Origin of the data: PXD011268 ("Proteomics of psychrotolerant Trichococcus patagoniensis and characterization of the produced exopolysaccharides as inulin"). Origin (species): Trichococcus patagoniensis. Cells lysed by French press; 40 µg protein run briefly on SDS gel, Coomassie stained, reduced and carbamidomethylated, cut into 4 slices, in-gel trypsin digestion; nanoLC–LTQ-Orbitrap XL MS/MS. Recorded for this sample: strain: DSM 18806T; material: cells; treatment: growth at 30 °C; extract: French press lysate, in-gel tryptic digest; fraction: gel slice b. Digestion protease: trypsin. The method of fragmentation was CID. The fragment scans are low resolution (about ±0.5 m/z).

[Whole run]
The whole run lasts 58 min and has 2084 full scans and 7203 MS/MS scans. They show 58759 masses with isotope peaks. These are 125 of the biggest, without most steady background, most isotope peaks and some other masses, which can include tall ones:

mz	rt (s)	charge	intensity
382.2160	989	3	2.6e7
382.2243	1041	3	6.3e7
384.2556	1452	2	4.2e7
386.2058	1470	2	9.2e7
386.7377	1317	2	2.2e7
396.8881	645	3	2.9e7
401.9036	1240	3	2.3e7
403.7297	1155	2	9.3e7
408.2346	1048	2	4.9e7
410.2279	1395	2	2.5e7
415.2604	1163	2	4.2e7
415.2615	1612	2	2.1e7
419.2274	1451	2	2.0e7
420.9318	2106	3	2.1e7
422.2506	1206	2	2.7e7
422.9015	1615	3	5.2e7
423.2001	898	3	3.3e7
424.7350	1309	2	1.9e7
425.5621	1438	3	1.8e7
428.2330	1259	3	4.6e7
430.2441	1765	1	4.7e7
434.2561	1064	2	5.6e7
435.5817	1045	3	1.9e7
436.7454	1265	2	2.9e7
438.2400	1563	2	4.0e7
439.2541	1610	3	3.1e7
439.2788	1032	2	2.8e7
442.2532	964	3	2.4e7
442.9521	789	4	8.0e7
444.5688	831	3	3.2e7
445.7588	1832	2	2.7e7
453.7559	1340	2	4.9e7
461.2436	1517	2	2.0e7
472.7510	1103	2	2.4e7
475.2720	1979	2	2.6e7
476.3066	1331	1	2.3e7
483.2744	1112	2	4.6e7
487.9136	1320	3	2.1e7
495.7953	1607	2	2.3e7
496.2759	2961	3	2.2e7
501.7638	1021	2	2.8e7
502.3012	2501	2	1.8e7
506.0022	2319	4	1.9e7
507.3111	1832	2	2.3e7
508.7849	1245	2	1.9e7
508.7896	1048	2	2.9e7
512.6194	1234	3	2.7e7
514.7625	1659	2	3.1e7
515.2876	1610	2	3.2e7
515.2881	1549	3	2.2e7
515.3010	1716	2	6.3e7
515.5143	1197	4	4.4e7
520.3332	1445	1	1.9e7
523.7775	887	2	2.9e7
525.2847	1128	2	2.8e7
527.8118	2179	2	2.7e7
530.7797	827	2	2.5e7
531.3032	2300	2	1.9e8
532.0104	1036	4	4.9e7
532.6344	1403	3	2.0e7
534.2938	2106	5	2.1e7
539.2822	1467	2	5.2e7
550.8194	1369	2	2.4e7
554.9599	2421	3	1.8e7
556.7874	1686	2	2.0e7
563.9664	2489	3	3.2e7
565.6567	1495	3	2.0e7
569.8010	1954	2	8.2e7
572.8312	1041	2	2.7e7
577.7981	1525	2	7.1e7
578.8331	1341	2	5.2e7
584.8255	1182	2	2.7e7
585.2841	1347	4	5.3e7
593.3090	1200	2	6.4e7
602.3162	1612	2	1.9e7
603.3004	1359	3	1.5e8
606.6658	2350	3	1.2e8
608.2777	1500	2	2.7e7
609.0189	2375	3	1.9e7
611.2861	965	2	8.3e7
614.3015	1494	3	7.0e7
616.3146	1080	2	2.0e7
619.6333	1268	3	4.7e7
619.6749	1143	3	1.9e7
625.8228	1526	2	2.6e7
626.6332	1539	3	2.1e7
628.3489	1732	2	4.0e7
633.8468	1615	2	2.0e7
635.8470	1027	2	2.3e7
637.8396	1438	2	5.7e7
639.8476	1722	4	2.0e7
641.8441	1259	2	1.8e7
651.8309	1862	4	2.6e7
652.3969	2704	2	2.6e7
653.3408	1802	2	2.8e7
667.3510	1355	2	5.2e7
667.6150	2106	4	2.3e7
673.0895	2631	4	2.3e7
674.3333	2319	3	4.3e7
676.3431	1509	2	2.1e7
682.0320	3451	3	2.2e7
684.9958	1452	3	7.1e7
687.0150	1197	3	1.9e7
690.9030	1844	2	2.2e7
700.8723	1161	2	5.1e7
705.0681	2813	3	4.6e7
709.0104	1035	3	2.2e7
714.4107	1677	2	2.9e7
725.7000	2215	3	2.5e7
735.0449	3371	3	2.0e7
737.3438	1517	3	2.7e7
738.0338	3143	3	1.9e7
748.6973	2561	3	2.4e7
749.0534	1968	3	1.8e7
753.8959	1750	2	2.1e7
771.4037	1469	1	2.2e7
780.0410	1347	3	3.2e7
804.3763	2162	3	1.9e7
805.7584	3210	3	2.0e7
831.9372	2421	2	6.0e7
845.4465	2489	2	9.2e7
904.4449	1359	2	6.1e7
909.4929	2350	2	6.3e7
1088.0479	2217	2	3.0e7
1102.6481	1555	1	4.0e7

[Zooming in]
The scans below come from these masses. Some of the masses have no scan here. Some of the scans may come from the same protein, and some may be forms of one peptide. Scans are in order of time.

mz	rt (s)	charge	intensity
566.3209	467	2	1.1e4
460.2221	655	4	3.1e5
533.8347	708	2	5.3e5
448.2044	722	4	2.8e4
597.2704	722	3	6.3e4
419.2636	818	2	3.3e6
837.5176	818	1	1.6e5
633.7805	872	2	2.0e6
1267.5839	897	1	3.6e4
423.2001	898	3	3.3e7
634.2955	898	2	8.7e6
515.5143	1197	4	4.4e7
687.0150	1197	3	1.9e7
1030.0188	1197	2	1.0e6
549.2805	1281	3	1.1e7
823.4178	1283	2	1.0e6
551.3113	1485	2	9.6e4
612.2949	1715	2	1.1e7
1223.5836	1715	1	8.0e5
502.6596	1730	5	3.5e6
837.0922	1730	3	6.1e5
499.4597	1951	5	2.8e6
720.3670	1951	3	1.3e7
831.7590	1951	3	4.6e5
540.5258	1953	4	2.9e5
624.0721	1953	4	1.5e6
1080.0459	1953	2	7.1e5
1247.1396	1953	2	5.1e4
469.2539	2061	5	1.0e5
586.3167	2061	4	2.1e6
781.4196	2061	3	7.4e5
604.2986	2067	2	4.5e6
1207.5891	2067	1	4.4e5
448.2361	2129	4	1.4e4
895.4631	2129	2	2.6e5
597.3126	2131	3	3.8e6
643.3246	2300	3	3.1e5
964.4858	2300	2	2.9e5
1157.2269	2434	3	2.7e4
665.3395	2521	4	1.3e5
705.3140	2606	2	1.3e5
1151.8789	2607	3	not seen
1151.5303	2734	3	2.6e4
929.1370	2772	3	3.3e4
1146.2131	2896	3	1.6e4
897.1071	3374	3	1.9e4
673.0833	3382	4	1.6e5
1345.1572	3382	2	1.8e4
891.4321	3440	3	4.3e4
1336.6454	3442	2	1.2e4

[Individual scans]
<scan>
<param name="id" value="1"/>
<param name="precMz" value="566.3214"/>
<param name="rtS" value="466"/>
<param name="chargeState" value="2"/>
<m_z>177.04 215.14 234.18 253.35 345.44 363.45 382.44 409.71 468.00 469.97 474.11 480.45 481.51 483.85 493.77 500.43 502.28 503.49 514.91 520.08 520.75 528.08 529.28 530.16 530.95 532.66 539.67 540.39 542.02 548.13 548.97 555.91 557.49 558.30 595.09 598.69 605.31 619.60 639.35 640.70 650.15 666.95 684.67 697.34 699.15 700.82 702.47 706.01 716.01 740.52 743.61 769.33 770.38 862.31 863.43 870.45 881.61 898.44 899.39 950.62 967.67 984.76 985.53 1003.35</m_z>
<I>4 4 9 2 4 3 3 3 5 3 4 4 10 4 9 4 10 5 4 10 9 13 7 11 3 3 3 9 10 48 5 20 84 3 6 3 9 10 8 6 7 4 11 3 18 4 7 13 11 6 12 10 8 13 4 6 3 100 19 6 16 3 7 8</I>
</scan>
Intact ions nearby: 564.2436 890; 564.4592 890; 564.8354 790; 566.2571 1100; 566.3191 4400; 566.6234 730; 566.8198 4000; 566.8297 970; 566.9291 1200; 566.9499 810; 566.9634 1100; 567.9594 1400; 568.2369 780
Annotated peaks: 234.18 y2, 605.31 y5, 862.31 y7, 769.33 b6, 898.44 b7, 985.53 b8, 474.11 y4-H2O, 870.45 a7, 557.49 p-H2O²⁺, 863.43 y7 iso1, 899.39 b7 iso1
Candidates: {"IRKELEESK": "95%"}
Source protein: Trigger factor (tig, A0A2T5ILQ5)

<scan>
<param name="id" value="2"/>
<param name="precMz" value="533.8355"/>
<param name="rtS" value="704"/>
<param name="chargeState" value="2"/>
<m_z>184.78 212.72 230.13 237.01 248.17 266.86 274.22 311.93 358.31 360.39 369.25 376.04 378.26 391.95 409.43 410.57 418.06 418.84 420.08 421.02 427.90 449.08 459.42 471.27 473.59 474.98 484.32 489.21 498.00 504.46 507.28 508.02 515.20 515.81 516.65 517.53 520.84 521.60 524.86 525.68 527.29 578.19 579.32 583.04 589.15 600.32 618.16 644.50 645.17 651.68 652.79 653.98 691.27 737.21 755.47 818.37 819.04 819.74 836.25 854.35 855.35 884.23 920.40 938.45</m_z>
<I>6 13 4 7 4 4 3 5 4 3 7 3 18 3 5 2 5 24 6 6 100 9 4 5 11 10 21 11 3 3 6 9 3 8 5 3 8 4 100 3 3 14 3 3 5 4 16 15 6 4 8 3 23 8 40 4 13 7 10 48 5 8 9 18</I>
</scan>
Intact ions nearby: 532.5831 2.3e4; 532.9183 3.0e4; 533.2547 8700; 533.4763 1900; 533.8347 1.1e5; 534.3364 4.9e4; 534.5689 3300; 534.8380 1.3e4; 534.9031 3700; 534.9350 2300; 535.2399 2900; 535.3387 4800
Annotated peaks: 248.17 y2, 376.04 y3, 489.21 y4, 618.16 y5, 755.47 y6, 378.26 y6²⁺, 854.35 y7, 427.90 y7²⁺, 484.32 y8²⁺, 449.08 b4, 578.19 b5, 691.27 b6, 920.40 b8, 471.27 y4-H2O, 600.32 y5-H2O, 737.21 y6-H2O, 418.84 y7-H2O²⁺, 524.86 p-H2O²⁺, 579.32 b5 iso1, 855.35 y7 iso1
Candidates: {"VIVHEIKTK": "99%"}
Source protein: Trigger factor (tig, A0A2T5ILQ5)

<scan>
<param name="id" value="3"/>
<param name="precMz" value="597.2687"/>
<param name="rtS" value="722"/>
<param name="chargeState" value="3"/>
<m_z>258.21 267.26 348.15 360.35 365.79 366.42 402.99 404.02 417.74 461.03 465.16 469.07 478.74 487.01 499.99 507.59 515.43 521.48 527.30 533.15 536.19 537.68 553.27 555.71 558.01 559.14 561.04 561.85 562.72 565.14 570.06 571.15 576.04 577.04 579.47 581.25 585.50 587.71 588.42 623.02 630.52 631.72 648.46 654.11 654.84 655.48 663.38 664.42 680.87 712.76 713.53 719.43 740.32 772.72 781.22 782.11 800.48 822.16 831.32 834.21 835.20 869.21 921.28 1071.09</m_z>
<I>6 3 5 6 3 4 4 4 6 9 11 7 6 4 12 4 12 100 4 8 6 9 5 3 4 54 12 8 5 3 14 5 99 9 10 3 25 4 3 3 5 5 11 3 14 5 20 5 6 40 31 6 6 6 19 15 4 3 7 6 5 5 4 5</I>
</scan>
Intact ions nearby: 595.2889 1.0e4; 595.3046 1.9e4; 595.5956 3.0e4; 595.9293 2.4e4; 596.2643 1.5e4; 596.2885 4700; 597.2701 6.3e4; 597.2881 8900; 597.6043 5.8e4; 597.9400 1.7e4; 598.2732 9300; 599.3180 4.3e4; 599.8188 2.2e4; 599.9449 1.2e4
Annotated peaks: 533.15 y4, 648.46 y5, 719.43 y6, 834.21 y7, 417.74 y7²⁺, 921.28 y8, 461.03 y8²⁺, 663.38 y11²⁺, 712.76 y12²⁺, 781.22 y13²⁺, 521.48 y13³⁺, 559.14 y14³⁺, 465.16 b4, 740.32 b6, 869.21 b7, 478.74 b8²⁺, 536.19 b9²⁺, 348.15 b3-H2O
Candidates: {"DLHVQM[Oxidation]ESDADERTK": "90%"}
Source protein: Trigger factor (tig, A0A2T5ILQ5)

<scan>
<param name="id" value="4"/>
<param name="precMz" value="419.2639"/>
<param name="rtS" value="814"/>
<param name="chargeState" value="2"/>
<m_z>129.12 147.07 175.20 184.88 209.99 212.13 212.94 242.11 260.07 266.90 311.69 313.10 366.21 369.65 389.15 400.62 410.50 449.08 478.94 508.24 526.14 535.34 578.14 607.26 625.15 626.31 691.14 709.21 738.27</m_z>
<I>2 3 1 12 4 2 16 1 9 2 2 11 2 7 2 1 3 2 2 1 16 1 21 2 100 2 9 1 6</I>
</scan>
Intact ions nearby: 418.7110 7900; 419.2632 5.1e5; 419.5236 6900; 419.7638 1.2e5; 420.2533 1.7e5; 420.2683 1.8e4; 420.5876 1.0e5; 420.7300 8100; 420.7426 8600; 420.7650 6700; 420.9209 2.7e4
Relative to scan 2, the neutral mass is about 229.14 Da lighter. The peaks in common include that scan's b4, b5 and b6. Shifted by that mass: scan 2's y3 to 147.07 (y1 here), y4 to 260.07 (y2 here), y5 to 389.15 (y3 here), y6 to 526.14 (y4 here), y7 to 625.15 (y5 here).
Annotated peaks: 147.07 y1, 260.07 y2, 389.15 y3, 526.14 y4, 625.15 y5, 313.10 y5²⁺, 738.27 y6, 369.65 y6²⁺, 212.94 b2, 449.08 b4, 578.14 b5, 691.14 b6, 184.88 a2, 626.31 y5 iso1
Candidates: {"VIVHEIK": "99%"}
Source protein: Trigger factor (tig, A0A2T5ILQ5)

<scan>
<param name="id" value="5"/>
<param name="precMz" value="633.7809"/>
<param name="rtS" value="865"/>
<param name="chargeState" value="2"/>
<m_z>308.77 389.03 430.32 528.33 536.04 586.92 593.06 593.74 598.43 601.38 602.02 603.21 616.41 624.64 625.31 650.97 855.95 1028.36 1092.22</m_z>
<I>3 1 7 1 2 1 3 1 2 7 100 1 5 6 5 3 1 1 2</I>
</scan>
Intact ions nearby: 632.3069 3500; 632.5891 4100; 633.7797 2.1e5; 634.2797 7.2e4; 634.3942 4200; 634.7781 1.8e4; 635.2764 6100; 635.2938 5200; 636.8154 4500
Annotated peaks: 430.32 y3, 616.41 y5, 308.77 y5²⁺, 389.03 b3, 536.04 b4, 650.97 b5, 1092.22 b9, 624.64 p-H2O²⁺
Candidates: {"[Gln->pyro-Glu]-QYNM[Oxidation]DADRVR": "99%"}
Source protein: Trigger factor (tig, A0A2T5ILQ5)

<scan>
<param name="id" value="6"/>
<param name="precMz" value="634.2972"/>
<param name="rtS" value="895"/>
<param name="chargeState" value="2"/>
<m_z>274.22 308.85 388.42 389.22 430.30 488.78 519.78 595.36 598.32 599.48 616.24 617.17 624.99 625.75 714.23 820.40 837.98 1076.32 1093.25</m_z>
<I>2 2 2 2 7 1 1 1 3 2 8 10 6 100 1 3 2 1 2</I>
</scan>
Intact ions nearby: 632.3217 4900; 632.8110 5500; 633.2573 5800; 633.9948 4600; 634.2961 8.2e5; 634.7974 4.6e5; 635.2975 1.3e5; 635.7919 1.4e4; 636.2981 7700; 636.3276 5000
Against scan 5, this peptide measures about 1.03 Da heavier. The peaks in common include that scan's y3, y5 and y5²⁺.
Annotated peaks: 430.30 y3, 616.24 y5, 308.85 y5²⁺, 837.98 b7, 1093.25 b9, 598.32 y5-H2O, 820.40 b7-H2O, 1076.32 b9-NH3
Candidates: {"QYNMDADRVR": "99%"}
Source protein: Trigger factor (tig, A0A2T5ILQ5)

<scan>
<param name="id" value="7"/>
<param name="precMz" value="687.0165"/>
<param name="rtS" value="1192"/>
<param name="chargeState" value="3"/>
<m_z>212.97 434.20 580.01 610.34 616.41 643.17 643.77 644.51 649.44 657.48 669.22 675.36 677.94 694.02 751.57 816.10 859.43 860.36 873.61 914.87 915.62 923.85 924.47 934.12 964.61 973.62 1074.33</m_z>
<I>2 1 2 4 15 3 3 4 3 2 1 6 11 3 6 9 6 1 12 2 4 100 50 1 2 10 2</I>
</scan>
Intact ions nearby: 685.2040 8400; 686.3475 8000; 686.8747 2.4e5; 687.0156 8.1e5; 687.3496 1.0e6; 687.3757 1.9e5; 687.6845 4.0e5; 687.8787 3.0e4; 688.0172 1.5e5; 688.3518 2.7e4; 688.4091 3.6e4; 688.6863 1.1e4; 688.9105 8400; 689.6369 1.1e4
Annotated peaks: 580.01 y9²⁺, 644.51 y10²⁺, 694.02 y11²⁺, 751.57 y12²⁺, 816.10 y13²⁺, 873.61 y14²⁺, 923.85 y15²⁺, 616.41 y15³⁺, 973.62 y16²⁺, 649.44 y16³⁺, 914.87 y15-H2O²⁺
Candidates: {"IVTDEDVENNLKEKQER": "99%"}
Source protein: Trigger factor (tig, A0A2T5ILQ5)

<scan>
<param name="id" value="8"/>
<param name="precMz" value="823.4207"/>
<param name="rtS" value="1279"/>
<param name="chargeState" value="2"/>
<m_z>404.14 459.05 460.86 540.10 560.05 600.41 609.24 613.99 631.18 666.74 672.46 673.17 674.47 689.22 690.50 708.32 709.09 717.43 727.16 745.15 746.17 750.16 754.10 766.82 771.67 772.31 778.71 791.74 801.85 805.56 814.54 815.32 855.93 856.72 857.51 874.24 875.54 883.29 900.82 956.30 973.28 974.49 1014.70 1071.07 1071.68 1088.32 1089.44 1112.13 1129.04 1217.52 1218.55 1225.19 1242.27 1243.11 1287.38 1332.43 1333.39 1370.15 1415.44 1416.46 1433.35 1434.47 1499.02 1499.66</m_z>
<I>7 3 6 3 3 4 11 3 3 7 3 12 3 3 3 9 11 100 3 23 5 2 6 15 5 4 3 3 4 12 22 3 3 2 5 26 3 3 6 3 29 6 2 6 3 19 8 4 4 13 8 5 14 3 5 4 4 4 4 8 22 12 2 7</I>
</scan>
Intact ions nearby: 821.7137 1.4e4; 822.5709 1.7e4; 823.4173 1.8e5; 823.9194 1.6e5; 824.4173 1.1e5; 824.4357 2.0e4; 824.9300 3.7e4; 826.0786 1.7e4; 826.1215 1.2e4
Against scan 7, this peptide measures about 413.20 Da lighter. Shifted by that mass, divided by the ion's charge: scan 7's y13²⁺ to 609.24 (y10²⁺ here), y14²⁺ to 666.74 (y11²⁺ here), y15²⁺ to 717.43 (y12²⁺ here), y16²⁺ to 766.82 (y13²⁺ here).
Annotated peaks: 404.14 y3, 631.18 y5, 745.15 y6, 874.24 y7, 973.28 y8, 1088.32 y9, 1217.52 y10, 609.24 y10²⁺, 1332.43 y11, 666.74 y11²⁺, 1433.35 y12, 717.43 y12²⁺, 766.82 y13²⁺, 673.17 b6, 772.31 b7, 1242.27 b11, 1499.66 b13, 727.16 y6-H2O, 956.30 y8-NH3, 1415.44 y12-H2O, 1416.46 y12-NH3, 708.32 y12-H2O²⁺, 540.10 b5-H2O, 754.10 b7-H2O, 883.29 b8-H2O, 1112.13 b10-NH3, 814.54 p-H2O²⁺, 746.17 y6 iso1, 1089.44 y9 iso1, 1218.55 y10 iso1, 1243.11 b11 iso1, 1333.39 y11 iso1, 1434.47 y12 iso1
Candidates: {"IVTDEDVENNLKEK": "99%"}
Source protein: Trigger factor (tig, A0A2T5ILQ5)

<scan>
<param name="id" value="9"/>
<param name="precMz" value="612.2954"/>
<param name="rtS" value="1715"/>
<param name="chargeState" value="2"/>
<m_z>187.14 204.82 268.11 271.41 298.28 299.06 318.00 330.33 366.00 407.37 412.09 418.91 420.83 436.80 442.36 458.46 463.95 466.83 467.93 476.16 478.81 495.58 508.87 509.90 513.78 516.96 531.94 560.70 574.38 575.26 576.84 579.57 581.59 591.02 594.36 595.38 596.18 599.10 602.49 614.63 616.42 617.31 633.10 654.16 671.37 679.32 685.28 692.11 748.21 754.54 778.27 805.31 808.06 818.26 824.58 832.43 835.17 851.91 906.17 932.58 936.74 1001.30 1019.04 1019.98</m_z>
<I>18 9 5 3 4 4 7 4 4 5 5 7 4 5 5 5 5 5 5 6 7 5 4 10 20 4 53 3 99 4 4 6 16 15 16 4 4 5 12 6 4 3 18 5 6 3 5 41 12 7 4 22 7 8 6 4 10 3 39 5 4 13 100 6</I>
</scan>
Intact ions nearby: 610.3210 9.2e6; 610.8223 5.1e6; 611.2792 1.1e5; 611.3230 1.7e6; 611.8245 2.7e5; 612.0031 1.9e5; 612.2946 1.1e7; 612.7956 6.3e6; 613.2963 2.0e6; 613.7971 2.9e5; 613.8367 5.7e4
Annotated peaks: 204.82 y2, 318.00 y3, 476.16 y5, 591.02 y6, 692.11 y7, 805.31 y8, 418.91 b4, 531.94 b5, 633.10 b6, 748.21 b7, 835.17 b8, 906.17 b9, 1019.04 b10, 1001.30 b10-H2O, 1019.98 b10 iso1
Candidates: {"AM[Oxidation]SIITDSAIEG": "99%"}
Source protein: Trigger factor (tig, A0A2T5ILQ5)

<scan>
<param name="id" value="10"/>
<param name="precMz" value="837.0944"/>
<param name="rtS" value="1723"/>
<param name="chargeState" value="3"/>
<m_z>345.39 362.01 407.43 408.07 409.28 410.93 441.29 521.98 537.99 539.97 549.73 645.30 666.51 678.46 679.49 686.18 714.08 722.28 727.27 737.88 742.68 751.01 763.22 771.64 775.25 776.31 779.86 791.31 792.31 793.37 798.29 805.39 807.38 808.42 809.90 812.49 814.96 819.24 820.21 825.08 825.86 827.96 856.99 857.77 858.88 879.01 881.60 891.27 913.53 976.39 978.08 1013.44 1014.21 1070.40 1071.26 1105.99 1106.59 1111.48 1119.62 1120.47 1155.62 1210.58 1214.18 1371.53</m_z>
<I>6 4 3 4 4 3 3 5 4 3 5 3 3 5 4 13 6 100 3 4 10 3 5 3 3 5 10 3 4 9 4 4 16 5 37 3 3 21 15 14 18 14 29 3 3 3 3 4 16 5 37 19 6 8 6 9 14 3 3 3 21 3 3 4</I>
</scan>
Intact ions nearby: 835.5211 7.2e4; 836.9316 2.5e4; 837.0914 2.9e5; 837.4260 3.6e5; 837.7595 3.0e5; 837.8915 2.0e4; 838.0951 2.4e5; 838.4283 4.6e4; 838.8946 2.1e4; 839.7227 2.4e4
Annotated peaks: 792.31 y6, 1371.53 y11, 686.18 y11²⁺, 742.68 y12²⁺, 807.38 y13²⁺, 856.99 y14²⁺, 913.53 y15²⁺, 978.08 y16²⁺, 1013.44 y17²⁺, 1105.99 y19²⁺, 1155.62 y20²⁺, 809.90 b15²⁺, 1119.62 y9-H2O
Candidates: {"QAVANAEIVELPHVM[Oxidation]VHDEVHR": "99%"}
Source protein: Trigger factor (tig, A0A2T5ILQ5)

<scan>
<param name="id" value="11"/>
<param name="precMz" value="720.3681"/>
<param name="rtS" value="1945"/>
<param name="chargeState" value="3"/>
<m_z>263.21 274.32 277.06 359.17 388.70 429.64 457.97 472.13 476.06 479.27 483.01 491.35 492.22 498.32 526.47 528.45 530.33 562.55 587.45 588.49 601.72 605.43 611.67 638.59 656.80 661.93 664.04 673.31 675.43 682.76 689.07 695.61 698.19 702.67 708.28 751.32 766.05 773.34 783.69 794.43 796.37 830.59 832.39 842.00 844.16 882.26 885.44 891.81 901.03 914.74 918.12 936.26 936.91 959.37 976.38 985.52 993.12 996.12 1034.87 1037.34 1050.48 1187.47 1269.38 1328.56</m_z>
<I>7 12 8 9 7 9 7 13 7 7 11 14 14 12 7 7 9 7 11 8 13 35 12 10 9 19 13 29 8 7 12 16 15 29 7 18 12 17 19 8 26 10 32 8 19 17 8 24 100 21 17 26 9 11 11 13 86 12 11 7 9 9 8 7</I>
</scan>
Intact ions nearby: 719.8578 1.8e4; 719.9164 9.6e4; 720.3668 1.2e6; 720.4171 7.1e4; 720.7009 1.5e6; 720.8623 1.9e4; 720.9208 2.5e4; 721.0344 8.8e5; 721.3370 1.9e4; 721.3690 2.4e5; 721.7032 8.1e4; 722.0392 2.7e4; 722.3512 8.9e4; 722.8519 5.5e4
Annotated peaks: 359.17 y3, 472.13 y4, 587.45 y5, 885.44 y8, 673.31 b13²⁺, 901.03 b17²⁺, 936.91 b18²⁺, 993.12 b19²⁺, 796.37 y7-H2O, 1328.56 b13-NH3, 959.37 b9 or y18²⁺
Candidates: {"ELEESKTAAADEAVQDLALR": "90%"}
Source protein: Trigger factor (tig, A0A2T5ILQ5)

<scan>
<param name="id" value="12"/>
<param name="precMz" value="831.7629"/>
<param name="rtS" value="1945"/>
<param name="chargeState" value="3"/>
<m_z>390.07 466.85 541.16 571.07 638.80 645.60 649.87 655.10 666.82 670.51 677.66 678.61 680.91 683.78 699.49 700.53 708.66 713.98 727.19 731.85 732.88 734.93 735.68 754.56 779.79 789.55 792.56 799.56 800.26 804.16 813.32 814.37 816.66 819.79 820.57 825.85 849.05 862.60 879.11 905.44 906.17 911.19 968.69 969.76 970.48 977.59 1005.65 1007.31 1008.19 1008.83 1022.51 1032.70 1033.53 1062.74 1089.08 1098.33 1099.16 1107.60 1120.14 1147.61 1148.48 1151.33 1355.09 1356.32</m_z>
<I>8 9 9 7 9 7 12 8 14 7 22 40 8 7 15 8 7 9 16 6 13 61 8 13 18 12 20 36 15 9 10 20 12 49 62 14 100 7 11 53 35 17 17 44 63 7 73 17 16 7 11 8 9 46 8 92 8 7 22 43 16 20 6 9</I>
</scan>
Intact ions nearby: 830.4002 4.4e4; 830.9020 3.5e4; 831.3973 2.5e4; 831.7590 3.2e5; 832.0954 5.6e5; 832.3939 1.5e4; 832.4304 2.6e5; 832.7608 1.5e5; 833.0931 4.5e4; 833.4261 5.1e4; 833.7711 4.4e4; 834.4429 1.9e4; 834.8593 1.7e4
Compared with scan 10, this peptide measures about 15.99 Da lighter. The peaks in common include scan 10's y6. Moved by the same mass, divided by the ion's charge: scan 10's y11²⁺ to 678.61, y12²⁺ to 734.93, y13²⁺ to 799.56, y14²⁺ to 849.05, y15²⁺ to 905.44.
Annotated peaks: 655.10 y5, 792.56 y6, 1022.51 y8, 678.61 y11²⁺, 734.93 y12²⁺, 799.56 y13²⁺, 849.05 y14²⁺, 905.44 y15²⁺, 970.48 y16²⁺, 1005.65 y17²⁺, 1062.74 y18²⁺, 1098.33 y19²⁺, 1147.61 y20²⁺, 977.59 b18²⁺, 1089.08 y19-H2O²⁺, 911.19 b17-H2O²⁺, 968.69 b18-H2O²⁺, 1151.33 b21-H2O²⁺, 825.85 p-H2O³⁺
Candidates: {"QAVANAEIVELPHVMVHDEVHR": "99%"}
Source protein: Trigger factor (tig, A0A2T5ILQ5)

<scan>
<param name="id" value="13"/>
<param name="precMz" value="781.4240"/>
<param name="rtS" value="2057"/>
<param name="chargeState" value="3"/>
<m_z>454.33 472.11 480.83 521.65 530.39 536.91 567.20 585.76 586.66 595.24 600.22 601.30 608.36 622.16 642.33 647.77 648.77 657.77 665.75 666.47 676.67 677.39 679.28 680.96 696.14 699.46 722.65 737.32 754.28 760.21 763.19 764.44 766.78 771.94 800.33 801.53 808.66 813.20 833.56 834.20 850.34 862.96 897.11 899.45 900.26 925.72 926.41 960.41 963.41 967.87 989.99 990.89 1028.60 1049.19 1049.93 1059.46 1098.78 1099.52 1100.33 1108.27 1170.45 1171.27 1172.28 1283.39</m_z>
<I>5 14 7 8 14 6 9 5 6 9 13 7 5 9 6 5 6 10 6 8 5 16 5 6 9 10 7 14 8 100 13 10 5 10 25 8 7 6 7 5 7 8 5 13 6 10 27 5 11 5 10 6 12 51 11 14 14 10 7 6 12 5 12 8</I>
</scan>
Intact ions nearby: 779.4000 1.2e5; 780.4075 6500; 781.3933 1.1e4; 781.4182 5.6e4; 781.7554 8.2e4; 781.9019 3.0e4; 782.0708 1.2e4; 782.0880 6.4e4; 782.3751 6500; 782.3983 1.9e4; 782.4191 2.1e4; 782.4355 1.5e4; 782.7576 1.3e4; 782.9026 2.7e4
Annotated peaks: 472.11 y4, 600.22 y5, 699.46 y6, 800.33 y7, 899.45 y8, 1028.60 y9, 1099.52 y10, 1170.45 y11, 585.76 y11²⁺, 642.33 y12²⁺, 833.56 y15²⁺, 926.41 y17²⁺, 989.99 y18²⁺, 960.41 b8, 480.83 b8²⁺, 1059.46 b9, 530.39 b9²⁺, 1172.28 b10, 586.66 b10²⁺, 622.16 b11²⁺, 657.77 b12²⁺, 771.94 b14²⁺, 1049.19 b19²⁺, 1098.78 b20²⁺, 862.96 b16-H2O²⁺, 601.30 y5 iso1, 801.53 y7 iso1, 900.26 y8 iso1, 1100.33 y10 iso1, 1171.27 y11 iso1
Candidates: {"SM[Oxidation]EKGQPWVIAAEVTVKPEVK": "99%"}
Source protein: Trigger factor (tig, A0A2T5ILQ5)

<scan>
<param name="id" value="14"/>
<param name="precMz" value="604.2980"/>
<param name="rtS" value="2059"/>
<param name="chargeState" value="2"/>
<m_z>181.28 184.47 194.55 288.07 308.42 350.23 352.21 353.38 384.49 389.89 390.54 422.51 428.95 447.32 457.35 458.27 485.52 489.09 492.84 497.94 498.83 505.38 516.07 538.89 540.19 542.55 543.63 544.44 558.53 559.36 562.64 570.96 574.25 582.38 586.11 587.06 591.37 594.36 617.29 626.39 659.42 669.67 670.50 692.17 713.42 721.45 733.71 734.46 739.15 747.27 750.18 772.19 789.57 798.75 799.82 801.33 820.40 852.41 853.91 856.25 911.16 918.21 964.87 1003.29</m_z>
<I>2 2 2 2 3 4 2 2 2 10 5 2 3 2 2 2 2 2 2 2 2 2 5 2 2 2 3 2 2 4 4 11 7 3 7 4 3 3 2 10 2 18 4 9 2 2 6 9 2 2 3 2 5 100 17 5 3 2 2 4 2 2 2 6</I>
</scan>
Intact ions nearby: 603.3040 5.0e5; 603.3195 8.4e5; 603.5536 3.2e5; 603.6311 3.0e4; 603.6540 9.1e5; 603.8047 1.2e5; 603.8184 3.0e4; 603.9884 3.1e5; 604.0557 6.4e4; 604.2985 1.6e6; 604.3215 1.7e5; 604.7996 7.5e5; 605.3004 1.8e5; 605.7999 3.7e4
Relative to scan 9, this peptide measures about 15.99 Da lighter. The peaks in common include that scan's y7. Shifted by that mass: scan 9's b5 to 516.07, b10 to 1003.29.
Annotated peaks: 692.17 y7, 918.21 y9, 516.07 b5, 1003.29 b10, 801.33 b8-H2O
Candidates: {"AMSIITDSAIEG": "90%"}
Source protein: Trigger factor (tig, A0A2T5ILQ5)

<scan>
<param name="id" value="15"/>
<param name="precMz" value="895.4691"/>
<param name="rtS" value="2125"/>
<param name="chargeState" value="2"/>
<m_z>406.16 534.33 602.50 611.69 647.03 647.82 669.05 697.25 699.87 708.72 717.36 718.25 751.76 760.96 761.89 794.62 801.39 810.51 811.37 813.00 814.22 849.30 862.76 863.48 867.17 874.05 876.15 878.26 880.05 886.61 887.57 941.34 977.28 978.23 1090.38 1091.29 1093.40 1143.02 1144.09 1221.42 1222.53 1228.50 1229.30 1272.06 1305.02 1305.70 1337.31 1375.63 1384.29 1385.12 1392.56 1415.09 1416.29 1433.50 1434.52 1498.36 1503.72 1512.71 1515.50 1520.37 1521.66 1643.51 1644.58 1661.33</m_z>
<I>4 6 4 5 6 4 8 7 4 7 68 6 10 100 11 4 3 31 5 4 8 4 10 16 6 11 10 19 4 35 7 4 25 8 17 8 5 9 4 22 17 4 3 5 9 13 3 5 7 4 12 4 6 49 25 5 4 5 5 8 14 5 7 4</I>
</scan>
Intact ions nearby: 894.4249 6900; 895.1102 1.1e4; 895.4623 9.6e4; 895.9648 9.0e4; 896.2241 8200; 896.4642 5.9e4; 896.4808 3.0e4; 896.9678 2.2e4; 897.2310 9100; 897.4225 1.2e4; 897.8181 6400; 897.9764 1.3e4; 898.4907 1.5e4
Annotated peaks: 406.16 y3, 876.15 y7, 977.28 y8, 1090.38 y9, 1221.42 y10, 669.05 y11²⁺, 1433.50 y12, 717.36 y12²⁺, 760.96 y13²⁺, 810.51 y14²⁺, 1515.50 b14, 1643.51 b15, 751.76 y13-H2O²⁺, 1228.50 a12, 886.61 p-H2O²⁺, 978.23 y8 iso1, 1091.29 y9 iso1, 1222.53 y10 iso1, 1434.52 y12 iso1, 1644.58 b15 iso1
Candidates: {"GLVSPDMLTNDIQMKK": "99%"}
Source protein: Trigger factor (tig, A0A2T5ILQ5)

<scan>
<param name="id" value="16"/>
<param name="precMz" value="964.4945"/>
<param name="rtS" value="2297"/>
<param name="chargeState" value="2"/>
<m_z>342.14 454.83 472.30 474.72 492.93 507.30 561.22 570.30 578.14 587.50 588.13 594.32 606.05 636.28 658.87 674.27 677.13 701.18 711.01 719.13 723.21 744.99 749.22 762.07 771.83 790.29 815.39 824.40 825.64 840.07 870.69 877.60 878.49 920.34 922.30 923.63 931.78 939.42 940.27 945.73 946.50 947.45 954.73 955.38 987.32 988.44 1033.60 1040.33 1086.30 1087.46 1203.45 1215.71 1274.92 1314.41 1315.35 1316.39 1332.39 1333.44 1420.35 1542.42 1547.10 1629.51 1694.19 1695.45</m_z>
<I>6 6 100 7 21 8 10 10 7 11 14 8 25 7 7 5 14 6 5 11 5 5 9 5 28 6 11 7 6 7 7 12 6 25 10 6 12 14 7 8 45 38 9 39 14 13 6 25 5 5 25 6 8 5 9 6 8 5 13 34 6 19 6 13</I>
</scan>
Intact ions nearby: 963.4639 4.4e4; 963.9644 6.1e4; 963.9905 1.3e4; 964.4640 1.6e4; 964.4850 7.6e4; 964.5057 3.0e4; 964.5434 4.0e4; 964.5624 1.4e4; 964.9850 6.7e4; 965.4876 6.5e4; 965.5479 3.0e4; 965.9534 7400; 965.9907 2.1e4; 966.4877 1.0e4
Annotated peaks: 636.28 y6, 749.22 y7, 877.60 y8, 1040.33 y9, 1203.45 y10, 658.87 y11²⁺, 723.21 y12²⁺, 1542.42 y13, 771.83 y13²⁺, 1629.51 y14, 815.39 y14²⁺, 594.32 b6-H2O, 955.38 p-H2O²⁺, 878.49 y8 iso1
Candidates: {"QGISPELYYQITGTTEK": "99%"}
Source protein: Trigger factor (tig, A0A2T5ILQ5)

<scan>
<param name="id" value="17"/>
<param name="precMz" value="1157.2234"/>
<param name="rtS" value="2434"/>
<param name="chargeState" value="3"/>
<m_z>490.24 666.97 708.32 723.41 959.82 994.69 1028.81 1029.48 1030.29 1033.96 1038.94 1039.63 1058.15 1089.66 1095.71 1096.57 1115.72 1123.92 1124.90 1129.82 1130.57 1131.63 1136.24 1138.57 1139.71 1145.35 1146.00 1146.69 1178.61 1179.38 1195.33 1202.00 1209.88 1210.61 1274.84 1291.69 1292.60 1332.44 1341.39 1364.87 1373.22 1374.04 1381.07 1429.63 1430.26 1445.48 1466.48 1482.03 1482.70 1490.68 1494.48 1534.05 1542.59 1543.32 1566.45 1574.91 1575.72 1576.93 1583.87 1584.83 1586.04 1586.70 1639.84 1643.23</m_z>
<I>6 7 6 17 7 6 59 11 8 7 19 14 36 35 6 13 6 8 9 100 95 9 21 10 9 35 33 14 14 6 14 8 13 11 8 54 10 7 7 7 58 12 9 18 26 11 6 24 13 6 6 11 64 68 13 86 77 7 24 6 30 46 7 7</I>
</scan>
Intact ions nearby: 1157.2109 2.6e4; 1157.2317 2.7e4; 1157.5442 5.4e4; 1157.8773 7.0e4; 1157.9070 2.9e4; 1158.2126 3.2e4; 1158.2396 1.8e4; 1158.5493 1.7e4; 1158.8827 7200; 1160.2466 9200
Against scan 16, this peptide measures about 1541.67 Da heavier. Shifted by that mass, divided by the ion's charge: that scan's y11²⁺ to 1429.63 (y24²⁺ here), y12²⁺ to 1494.48 (y25²⁺ here), y13²⁺ to 1542.59 (y26²⁺ here), y14²⁺ to 1586.70 (y27²⁺ here).
Annotated peaks: 490.24 y4, 1096.57 y9, 1195.33 y10, 1332.44 y11, 666.97 y11²⁺, 1445.48 y12, 723.41 y12²⁺, 959.82 y16²⁺, 1038.94 y18²⁺, 1089.66 y19²⁺, 1146.00 y20²⁺, 1209.88 y21²⁺, 1291.69 y22²⁺, 1373.22 y23²⁺, 1429.63 y24²⁺, 1494.48 y25²⁺, 1542.59 y26²⁺, 1028.81 y26³⁺, 1586.70 y27²⁺, 1058.15 y27³⁺, 1643.23 y28²⁺, 1095.71 y28³⁺, 1490.68 b26²⁺, 1583.87 b28²⁺, 708.32 b7-NH3, 1574.91 b28-H2O²⁺, 1178.61 b21-H2O²⁺ or y10-NH3, 1381.07 b24-H2O²⁺ or b24-NH3²⁺
Candidates: {"QGISPELYYQITGTTEKDLHVQM[Oxidation]ESDADER": "90%"}
Source protein: Trigger factor (tig, A0A2T5ILQ5)

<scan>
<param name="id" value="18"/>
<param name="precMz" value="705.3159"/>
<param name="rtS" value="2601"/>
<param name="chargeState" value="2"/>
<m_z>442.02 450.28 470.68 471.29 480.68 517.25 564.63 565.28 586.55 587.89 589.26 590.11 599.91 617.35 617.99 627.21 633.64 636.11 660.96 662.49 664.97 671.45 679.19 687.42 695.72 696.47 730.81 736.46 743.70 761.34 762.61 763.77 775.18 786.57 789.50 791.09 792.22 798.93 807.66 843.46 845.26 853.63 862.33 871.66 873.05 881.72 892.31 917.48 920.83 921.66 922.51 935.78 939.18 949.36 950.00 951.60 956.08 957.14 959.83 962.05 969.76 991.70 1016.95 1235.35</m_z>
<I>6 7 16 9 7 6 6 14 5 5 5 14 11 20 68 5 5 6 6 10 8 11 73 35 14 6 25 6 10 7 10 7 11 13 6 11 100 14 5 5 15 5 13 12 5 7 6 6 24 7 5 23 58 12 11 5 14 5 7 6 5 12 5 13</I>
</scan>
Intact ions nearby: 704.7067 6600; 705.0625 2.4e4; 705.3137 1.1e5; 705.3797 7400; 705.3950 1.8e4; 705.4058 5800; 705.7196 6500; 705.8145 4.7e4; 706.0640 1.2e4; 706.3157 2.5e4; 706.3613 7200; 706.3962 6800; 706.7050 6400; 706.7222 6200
Annotated peaks: 679.19 y5, 792.22 y6, 939.18 y7, 617.99 b5, 845.26 b7, 1235.35 b10, 775.18 y6-NH3, 590.11 a5
Candidates: {"[Gln->pyro-Glu]-QMDLFLNDM[Oxidation]QR": "99%"}
Source protein: Trigger factor (tig, A0A2T5ILQ5)

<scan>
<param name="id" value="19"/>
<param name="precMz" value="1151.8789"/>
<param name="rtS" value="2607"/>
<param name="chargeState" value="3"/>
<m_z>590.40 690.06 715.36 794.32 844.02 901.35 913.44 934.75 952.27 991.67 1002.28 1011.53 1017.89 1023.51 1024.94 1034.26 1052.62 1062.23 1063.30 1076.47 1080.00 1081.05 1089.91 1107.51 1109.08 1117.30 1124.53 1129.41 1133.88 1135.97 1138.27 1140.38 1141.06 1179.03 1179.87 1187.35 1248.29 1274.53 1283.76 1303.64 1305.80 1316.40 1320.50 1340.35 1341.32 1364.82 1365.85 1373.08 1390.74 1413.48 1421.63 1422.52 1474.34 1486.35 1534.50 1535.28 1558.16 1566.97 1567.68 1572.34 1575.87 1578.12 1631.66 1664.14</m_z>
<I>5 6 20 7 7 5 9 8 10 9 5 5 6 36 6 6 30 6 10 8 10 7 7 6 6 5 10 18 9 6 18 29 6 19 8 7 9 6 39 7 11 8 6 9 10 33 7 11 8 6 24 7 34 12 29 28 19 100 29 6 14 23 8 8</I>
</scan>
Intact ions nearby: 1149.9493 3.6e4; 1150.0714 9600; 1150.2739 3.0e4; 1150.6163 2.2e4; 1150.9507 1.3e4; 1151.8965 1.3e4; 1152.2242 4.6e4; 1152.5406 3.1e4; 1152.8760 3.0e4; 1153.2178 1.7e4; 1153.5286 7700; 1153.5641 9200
Compared with scan 17, the neutral mass is about 16.03 Da lighter. Moved by the same mass, divided by the ion's charge: scan 17's b28²⁺ to 1575.87, y11 to 1316.40, y22²⁺ to 1283.76, y23²⁺ to 1364.82, y24²⁺ to 1421.63.
Annotated peaks: 1080.00 y9, 1316.40 y11, 901.35 y15²⁺, 1002.28 y17²⁺, 1283.76 y22²⁺, 1364.82 y23²⁺, 1421.63 y24²⁺, 1486.35 y25²⁺, 1023.51 y26³⁺, 1578.12 y27²⁺, 1109.08 y29³⁺, 1187.35 b21²⁺, 1575.87 b28²⁺, 1062.23 y9-H2O, 1034.26 b9-NH3, 952.27 y8 or y16²⁺, 1138.27 b20²⁺ or y20²⁺, 1373.08 b24-NH3²⁺ or b24-H2O²⁺, 1534.50 y26²⁺ or b14-NH3, 1566.97 b28-NH3²⁺ or b28-H2O²⁺, 1081.05 y9 iso1
Candidates: {"QGISPELYYQITGTTEKDLHVQMESDADER": "99%"}
Source protein: Trigger factor (tig, A0A2T5ILQ5)

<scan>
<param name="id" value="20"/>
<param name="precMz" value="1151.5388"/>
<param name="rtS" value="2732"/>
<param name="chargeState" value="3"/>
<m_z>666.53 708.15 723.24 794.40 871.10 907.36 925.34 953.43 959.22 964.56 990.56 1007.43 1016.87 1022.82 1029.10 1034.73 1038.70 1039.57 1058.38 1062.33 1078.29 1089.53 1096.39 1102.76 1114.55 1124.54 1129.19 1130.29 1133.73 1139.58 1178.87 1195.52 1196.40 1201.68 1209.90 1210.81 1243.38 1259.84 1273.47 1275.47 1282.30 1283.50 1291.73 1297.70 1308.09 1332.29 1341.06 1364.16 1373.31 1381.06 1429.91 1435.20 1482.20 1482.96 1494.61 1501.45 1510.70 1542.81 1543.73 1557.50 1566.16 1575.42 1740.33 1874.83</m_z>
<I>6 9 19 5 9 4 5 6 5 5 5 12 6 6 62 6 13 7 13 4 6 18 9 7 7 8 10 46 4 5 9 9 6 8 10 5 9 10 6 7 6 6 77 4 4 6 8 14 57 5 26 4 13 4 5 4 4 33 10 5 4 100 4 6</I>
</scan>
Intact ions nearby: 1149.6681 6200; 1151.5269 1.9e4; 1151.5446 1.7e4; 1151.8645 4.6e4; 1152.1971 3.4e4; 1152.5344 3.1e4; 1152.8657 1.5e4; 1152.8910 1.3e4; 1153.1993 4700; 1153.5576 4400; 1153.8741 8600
Against scan 17, the neutral mass is about 17.05 Da lighter. Recurring here: that scan's y18²⁺, y19²⁺, y21²⁺, y22²⁺, y23²⁺, y24²⁺, y26²⁺ and y26³⁺. Shifted by that mass, divided by the ion's charge: scan 17's b26²⁺ to 1482.20, b28²⁺ to 1575.42.
Annotated peaks: 1096.39 y9, 1195.52 y10, 1332.29 y11, 723.24 y12²⁺, 1038.70 y18²⁺, 1089.53 y19²⁺, 1209.90 y21²⁺, 1291.73 y22²⁺, 1373.31 y23²⁺, 1429.91 y24²⁺, 1542.81 y26²⁺, 1029.10 y26³⁺, 708.15 b7, 871.10 b8, 1275.47 b11, 1129.19 b20²⁺, 1178.87 b21²⁺, 1243.38 b22²⁺, 1381.06 b24²⁺, 1482.20 b26²⁺, 1575.42 b28²⁺, 1078.29 y9-H2O, 1364.16 y23-H2O²⁺, 1874.83 b17-H2O, 1566.16 b28-H2O²⁺, 1196.40 y10 iso1
Candidates: {"[Gln->pyro-Glu]-QGISPELYYQITGTTEKDLHVQM[Oxidation]ESDADER": "99%"}
Source protein: Trigger factor (tig, A0A2T5ILQ5)

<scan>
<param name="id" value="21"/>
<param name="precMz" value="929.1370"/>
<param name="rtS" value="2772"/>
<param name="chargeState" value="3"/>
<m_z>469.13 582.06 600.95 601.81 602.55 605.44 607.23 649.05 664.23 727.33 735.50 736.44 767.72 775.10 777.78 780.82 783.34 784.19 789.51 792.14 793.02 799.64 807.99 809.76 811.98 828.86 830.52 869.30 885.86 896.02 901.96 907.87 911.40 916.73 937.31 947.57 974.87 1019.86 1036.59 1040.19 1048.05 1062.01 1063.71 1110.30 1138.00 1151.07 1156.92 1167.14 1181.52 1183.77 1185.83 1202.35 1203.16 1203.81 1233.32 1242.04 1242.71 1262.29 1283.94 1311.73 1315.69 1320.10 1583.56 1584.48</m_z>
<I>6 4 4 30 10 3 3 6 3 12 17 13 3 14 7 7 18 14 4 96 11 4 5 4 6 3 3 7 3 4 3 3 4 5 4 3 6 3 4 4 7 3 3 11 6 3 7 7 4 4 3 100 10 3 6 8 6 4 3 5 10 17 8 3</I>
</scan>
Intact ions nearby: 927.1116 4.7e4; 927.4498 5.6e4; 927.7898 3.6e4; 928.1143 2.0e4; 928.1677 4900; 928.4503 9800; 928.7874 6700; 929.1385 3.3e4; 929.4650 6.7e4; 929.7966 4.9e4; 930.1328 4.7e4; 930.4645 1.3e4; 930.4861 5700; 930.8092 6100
Annotated peaks: 1202.35 y11, 601.81 y11²⁺, 1315.69 y12, 582.06 b5, 937.31 b8, 469.13 b8²⁺, 735.50 b13²⁺, 1583.56 b14, 792.14 b14²⁺, 869.30 b16²⁺, 1242.04 b22²⁺, 1320.10 b24²⁺, 783.34 b14-H2O²⁺, 727.33 b13-NH3²⁺ or b13-H2O²⁺, 1203.16 y11 iso1, 1584.48 b14 iso1
Candidates: {"DQNHSLELGSNQFIPGFEEQLVGVK": "90%"}
Source protein: Trigger factor (tig, A0A2T5ILQ5)

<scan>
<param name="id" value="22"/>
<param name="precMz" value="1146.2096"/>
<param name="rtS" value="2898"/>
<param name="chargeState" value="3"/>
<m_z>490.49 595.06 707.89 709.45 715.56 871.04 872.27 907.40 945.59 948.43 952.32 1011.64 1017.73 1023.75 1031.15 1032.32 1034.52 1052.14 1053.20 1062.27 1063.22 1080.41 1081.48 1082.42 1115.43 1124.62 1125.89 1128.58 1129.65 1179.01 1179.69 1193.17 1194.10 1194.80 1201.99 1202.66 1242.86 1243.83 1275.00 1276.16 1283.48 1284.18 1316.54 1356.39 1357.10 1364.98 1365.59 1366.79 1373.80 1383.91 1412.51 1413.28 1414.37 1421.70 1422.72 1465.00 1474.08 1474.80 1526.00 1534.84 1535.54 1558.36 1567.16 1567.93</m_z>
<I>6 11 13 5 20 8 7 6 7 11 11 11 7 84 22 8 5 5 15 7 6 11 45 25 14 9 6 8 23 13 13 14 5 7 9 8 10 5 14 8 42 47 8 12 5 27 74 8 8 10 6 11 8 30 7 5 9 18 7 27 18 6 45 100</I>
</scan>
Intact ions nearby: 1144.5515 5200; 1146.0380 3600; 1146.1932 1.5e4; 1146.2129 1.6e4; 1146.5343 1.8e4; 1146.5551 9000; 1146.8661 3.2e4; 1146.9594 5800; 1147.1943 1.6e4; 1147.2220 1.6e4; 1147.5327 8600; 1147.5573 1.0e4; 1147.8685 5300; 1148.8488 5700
Compared with scan 20, the neutral mass is about 15.99 Da lighter. The peaks in common include scan 20's b20²⁺ and b21²⁺. Moved by the same mass, divided by the ion's charge: that scan's b26²⁺ to 1474.08, b28²⁺ to 1567.16, y9 to 1080.41, y11 to 1316.54, y18²⁺ to 1031.15.
Annotated peaks: 1080.41 y9, 1316.54 y11, 1031.15 y18²⁺, 1081.48 y19²⁺, 1201.99 y21²⁺, 1283.48 y22²⁺, 1365.59 y23²⁺, 1421.70 y24²⁺, 1023.75 y26³⁺, 595.06 b6, 1034.52 b9, 1129.65 b20²⁺, 1179.01 b21²⁺, 1242.86 b22²⁺, 1474.08 b26²⁺, 1567.16 b28²⁺, 1062.27 y9-H2O, 1465.00 b26-H2O²⁺, 952.32 y8 or y16²⁺, 1534.84 y26²⁺ or b14
Candidates: {"[Gln->pyro-Glu]-QGISPELYYQITGTTEKDLHVQMESDADER": "90%"}
Source protein: Trigger factor (tig, A0A2T5ILQ5)

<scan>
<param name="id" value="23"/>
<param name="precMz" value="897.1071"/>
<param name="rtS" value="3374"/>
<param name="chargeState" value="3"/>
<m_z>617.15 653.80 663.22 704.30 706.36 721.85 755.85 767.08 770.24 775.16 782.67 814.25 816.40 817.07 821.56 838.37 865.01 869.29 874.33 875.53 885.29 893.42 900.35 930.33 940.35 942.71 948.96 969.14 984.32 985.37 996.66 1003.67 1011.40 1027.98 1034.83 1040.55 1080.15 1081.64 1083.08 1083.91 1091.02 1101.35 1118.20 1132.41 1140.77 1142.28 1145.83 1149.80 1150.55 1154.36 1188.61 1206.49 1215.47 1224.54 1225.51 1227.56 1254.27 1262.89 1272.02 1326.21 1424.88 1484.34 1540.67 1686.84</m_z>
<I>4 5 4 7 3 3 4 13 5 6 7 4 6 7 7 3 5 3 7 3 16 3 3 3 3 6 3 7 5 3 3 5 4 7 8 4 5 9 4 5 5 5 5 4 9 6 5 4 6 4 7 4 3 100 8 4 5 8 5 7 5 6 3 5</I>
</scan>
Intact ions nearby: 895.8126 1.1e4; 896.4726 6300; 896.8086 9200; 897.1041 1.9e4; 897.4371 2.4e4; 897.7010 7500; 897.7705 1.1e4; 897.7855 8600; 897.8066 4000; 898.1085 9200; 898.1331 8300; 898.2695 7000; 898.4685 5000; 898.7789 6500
Annotated peaks: 617.15 y5, 704.30 y6, 775.16 y7, 874.33 y8, 1132.41 y10, 1083.91 y19²⁺, 1140.77 y20²⁺, 1224.54 y22²⁺, 721.85 b13²⁺, 1686.84 b15, 1011.40 b9-H2O, 1262.89 b23-H2O²⁺
Candidates: {"QLPALDDEFAKDVDEEVASLDELK": "99%"}
Source protein: Trigger factor (tig, A0A2T5ILQ5)

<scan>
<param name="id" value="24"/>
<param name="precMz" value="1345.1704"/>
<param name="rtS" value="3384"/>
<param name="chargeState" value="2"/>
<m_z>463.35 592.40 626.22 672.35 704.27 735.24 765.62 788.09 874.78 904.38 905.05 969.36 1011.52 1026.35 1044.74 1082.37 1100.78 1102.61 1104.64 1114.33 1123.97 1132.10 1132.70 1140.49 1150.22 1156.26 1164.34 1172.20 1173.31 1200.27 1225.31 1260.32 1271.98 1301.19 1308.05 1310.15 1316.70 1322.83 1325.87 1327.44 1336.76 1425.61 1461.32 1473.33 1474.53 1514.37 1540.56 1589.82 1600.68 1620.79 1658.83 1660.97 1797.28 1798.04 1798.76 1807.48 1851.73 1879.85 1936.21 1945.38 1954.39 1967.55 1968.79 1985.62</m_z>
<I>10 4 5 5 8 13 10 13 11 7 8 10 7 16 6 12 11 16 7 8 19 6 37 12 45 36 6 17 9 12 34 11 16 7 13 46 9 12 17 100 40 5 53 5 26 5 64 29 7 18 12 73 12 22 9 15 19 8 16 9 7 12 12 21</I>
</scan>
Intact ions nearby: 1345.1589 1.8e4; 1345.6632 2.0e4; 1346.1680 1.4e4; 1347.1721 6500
The same neutral mass as scan 23, at another charge and at about the same time. The peaks in common include that scan's y6, y10 and y20²⁺.
Annotated peaks: 704.27 y6, 1132.70 y10, 1461.32 y13, 1589.82 y14, 1660.97 y15, 904.38 y16²⁺, 969.36 y17²⁺, 1026.35 y18²⁺, 1140.49 y20²⁺, 672.35 b12²⁺, 1985.62 b18, 1114.33 y10-H2O, 735.24 b7-H2O, 1011.52 b9-H2O, 1082.37 b10-H2O, 1425.61 b13-NH3, 1540.56 b14-NH3, 1798.76 b16-NH3, 1271.98 b23²⁺ or y23-H2O²⁺
Candidates: {"QLPALDDEFAKDVDEEVASLDELK": "99%"}
Source protein: Trigger factor (tig, A0A2T5ILQ5)

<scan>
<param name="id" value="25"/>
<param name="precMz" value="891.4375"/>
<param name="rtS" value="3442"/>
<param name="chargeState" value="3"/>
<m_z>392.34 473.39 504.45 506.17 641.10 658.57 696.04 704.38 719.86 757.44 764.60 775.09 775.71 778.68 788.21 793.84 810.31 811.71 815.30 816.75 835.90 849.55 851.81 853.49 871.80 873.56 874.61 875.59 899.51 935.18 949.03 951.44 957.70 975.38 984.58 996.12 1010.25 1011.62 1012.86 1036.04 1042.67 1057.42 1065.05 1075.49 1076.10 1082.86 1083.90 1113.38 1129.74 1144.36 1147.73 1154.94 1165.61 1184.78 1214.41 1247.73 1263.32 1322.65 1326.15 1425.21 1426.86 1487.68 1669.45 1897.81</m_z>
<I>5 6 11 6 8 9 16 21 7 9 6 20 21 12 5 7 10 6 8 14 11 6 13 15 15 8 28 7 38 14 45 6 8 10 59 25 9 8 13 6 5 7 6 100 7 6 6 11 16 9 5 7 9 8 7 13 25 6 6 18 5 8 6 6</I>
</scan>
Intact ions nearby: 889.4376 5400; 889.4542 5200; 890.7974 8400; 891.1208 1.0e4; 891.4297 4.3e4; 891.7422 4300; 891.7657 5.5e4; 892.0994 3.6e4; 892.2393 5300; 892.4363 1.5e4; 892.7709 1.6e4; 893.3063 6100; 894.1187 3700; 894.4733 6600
Annotated peaks: 504.45 y4, 704.38 y6, 775.71 y7, 874.61 y8, 1247.73 y11, 899.51 b16²⁺, 1897.81 b17, 949.03 b17²⁺, 757.44 y7-H2O, 984.58 a9 or b18²⁺, 875.59 y8 iso1
Candidates: {"[Gln->pyro-Glu]-QLPALDDEFAKDVDEEVASLDELK": "90%"}
Source protein: Trigger factor (tig, A0A2T5ILQ5)

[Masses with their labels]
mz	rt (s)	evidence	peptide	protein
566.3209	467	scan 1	IRKELEESK	tig
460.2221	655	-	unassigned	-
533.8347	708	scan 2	VIVHEIKTK	tig
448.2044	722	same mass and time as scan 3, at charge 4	DLHVQM[Oxidation]ESDADERTK	tig
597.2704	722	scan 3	DLHVQM[Oxidation]ESDADERTK	tig
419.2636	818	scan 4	VIVHEIK	tig
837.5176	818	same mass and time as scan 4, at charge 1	VIVHEIK	tig
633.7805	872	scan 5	[Gln->pyro-Glu]-QYNM[Oxidation]DADRVR	tig
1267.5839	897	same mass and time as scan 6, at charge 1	QYNMDADRVR	tig
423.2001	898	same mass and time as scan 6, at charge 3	QYNMDADRVR	tig
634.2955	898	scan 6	QYNMDADRVR	tig
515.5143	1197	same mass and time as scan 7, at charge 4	IVTDEDVENNLKEKQER	tig
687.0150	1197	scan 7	IVTDEDVENNLKEKQER	tig
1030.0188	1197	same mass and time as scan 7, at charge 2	IVTDEDVENNLKEKQER	tig
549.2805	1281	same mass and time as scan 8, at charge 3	IVTDEDVENNLKEK	tig
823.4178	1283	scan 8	IVTDEDVENNLKEK	tig
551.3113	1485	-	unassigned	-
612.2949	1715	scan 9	AM[Oxidation]SIITDSAIEG	tig
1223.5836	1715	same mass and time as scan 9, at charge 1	AM[Oxidation]SIITDSAIEG	tig
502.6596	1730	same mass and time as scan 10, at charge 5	QAVANAEIVELPHVM[Oxidation]VHDEVHR	tig
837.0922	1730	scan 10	QAVANAEIVELPHVM[Oxidation]VHDEVHR	tig
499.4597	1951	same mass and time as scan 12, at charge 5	QAVANAEIVELPHVMVHDEVHR	tig
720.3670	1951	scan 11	ELEESKTAAADEAVQDLALR	tig
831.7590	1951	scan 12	QAVANAEIVELPHVMVHDEVHR	tig
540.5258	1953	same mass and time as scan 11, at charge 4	ELEESKTAAADEAVQDLALR	tig
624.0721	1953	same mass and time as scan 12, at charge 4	QAVANAEIVELPHVMVHDEVHR	tig
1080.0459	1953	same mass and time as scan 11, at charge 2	ELEESKTAAADEAVQDLALR	tig
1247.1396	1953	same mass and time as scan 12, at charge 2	QAVANAEIVELPHVMVHDEVHR	tig
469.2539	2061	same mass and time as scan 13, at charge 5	SM[Oxidation]EKGQPWVIAAEVTVKPEVK	tig
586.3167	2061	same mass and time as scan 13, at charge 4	SM[Oxidation]EKGQPWVIAAEVTVKPEVK	tig
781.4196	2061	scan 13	SM[Oxidation]EKGQPWVIAAEVTVKPEVK	tig
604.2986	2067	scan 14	AMSIITDSAIEG	tig
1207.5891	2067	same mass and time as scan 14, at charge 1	AMSIITDSAIEG	tig
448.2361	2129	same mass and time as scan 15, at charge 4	GLVSPDMLTNDIQMKK	tig
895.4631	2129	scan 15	GLVSPDMLTNDIQMKK	tig
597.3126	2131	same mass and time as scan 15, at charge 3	GLVSPDMLTNDIQMKK	tig
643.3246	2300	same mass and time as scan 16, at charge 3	QGISPELYYQITGTTEK	tig
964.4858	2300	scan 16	QGISPELYYQITGTTEK	tig
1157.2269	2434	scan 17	QGISPELYYQITGTTEKDLHVQM[Oxidation]ESDADER	tig
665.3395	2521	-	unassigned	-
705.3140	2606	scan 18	[Gln->pyro-Glu]-QMDLFLNDM[Oxidation]QR	tig
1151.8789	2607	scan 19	QGISPELYYQITGTTEKDLHVQMESDADER	tig
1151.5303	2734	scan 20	[Gln->pyro-Glu]-QGISPELYYQITGTTEKDLHVQM[Oxidation]ESDADER	tig
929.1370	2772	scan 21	DQNHSLELGSNQFIPGFEEQLVGVK	tig
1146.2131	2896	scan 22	[Gln->pyro-Glu]-QGISPELYYQITGTTEKDLHVQMESDADER	tig
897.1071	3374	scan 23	QLPALDDEFAKDVDEEVASLDELK	tig
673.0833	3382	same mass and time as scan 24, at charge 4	QLPALDDEFAKDVDEEVASLDELK	tig
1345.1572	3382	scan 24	QLPALDDEFAKDVDEEVASLDELK	tig
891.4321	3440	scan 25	[Gln->pyro-Glu]-QLPALDDEFAKDVDEEVASLDELK	tig
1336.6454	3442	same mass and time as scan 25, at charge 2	[Gln->pyro-Glu]-QLPALDDEFAKDVDEEVASLDELK	tig

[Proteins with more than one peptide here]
- Scans 1, 2, 3, 4, 5, 6, 7, 8, 9, 10, 11, 12, 13, 14, 15, 16, 17, 18, 19, 20, 21, 22, 23, 24 and 25: 17 peptides of Trigger factor (tig, A0A2T5ILQ5). These scans cover residues 97-117, 132-148, 183-207, 236-268, 271-358 and 389-426 of its 426 residues.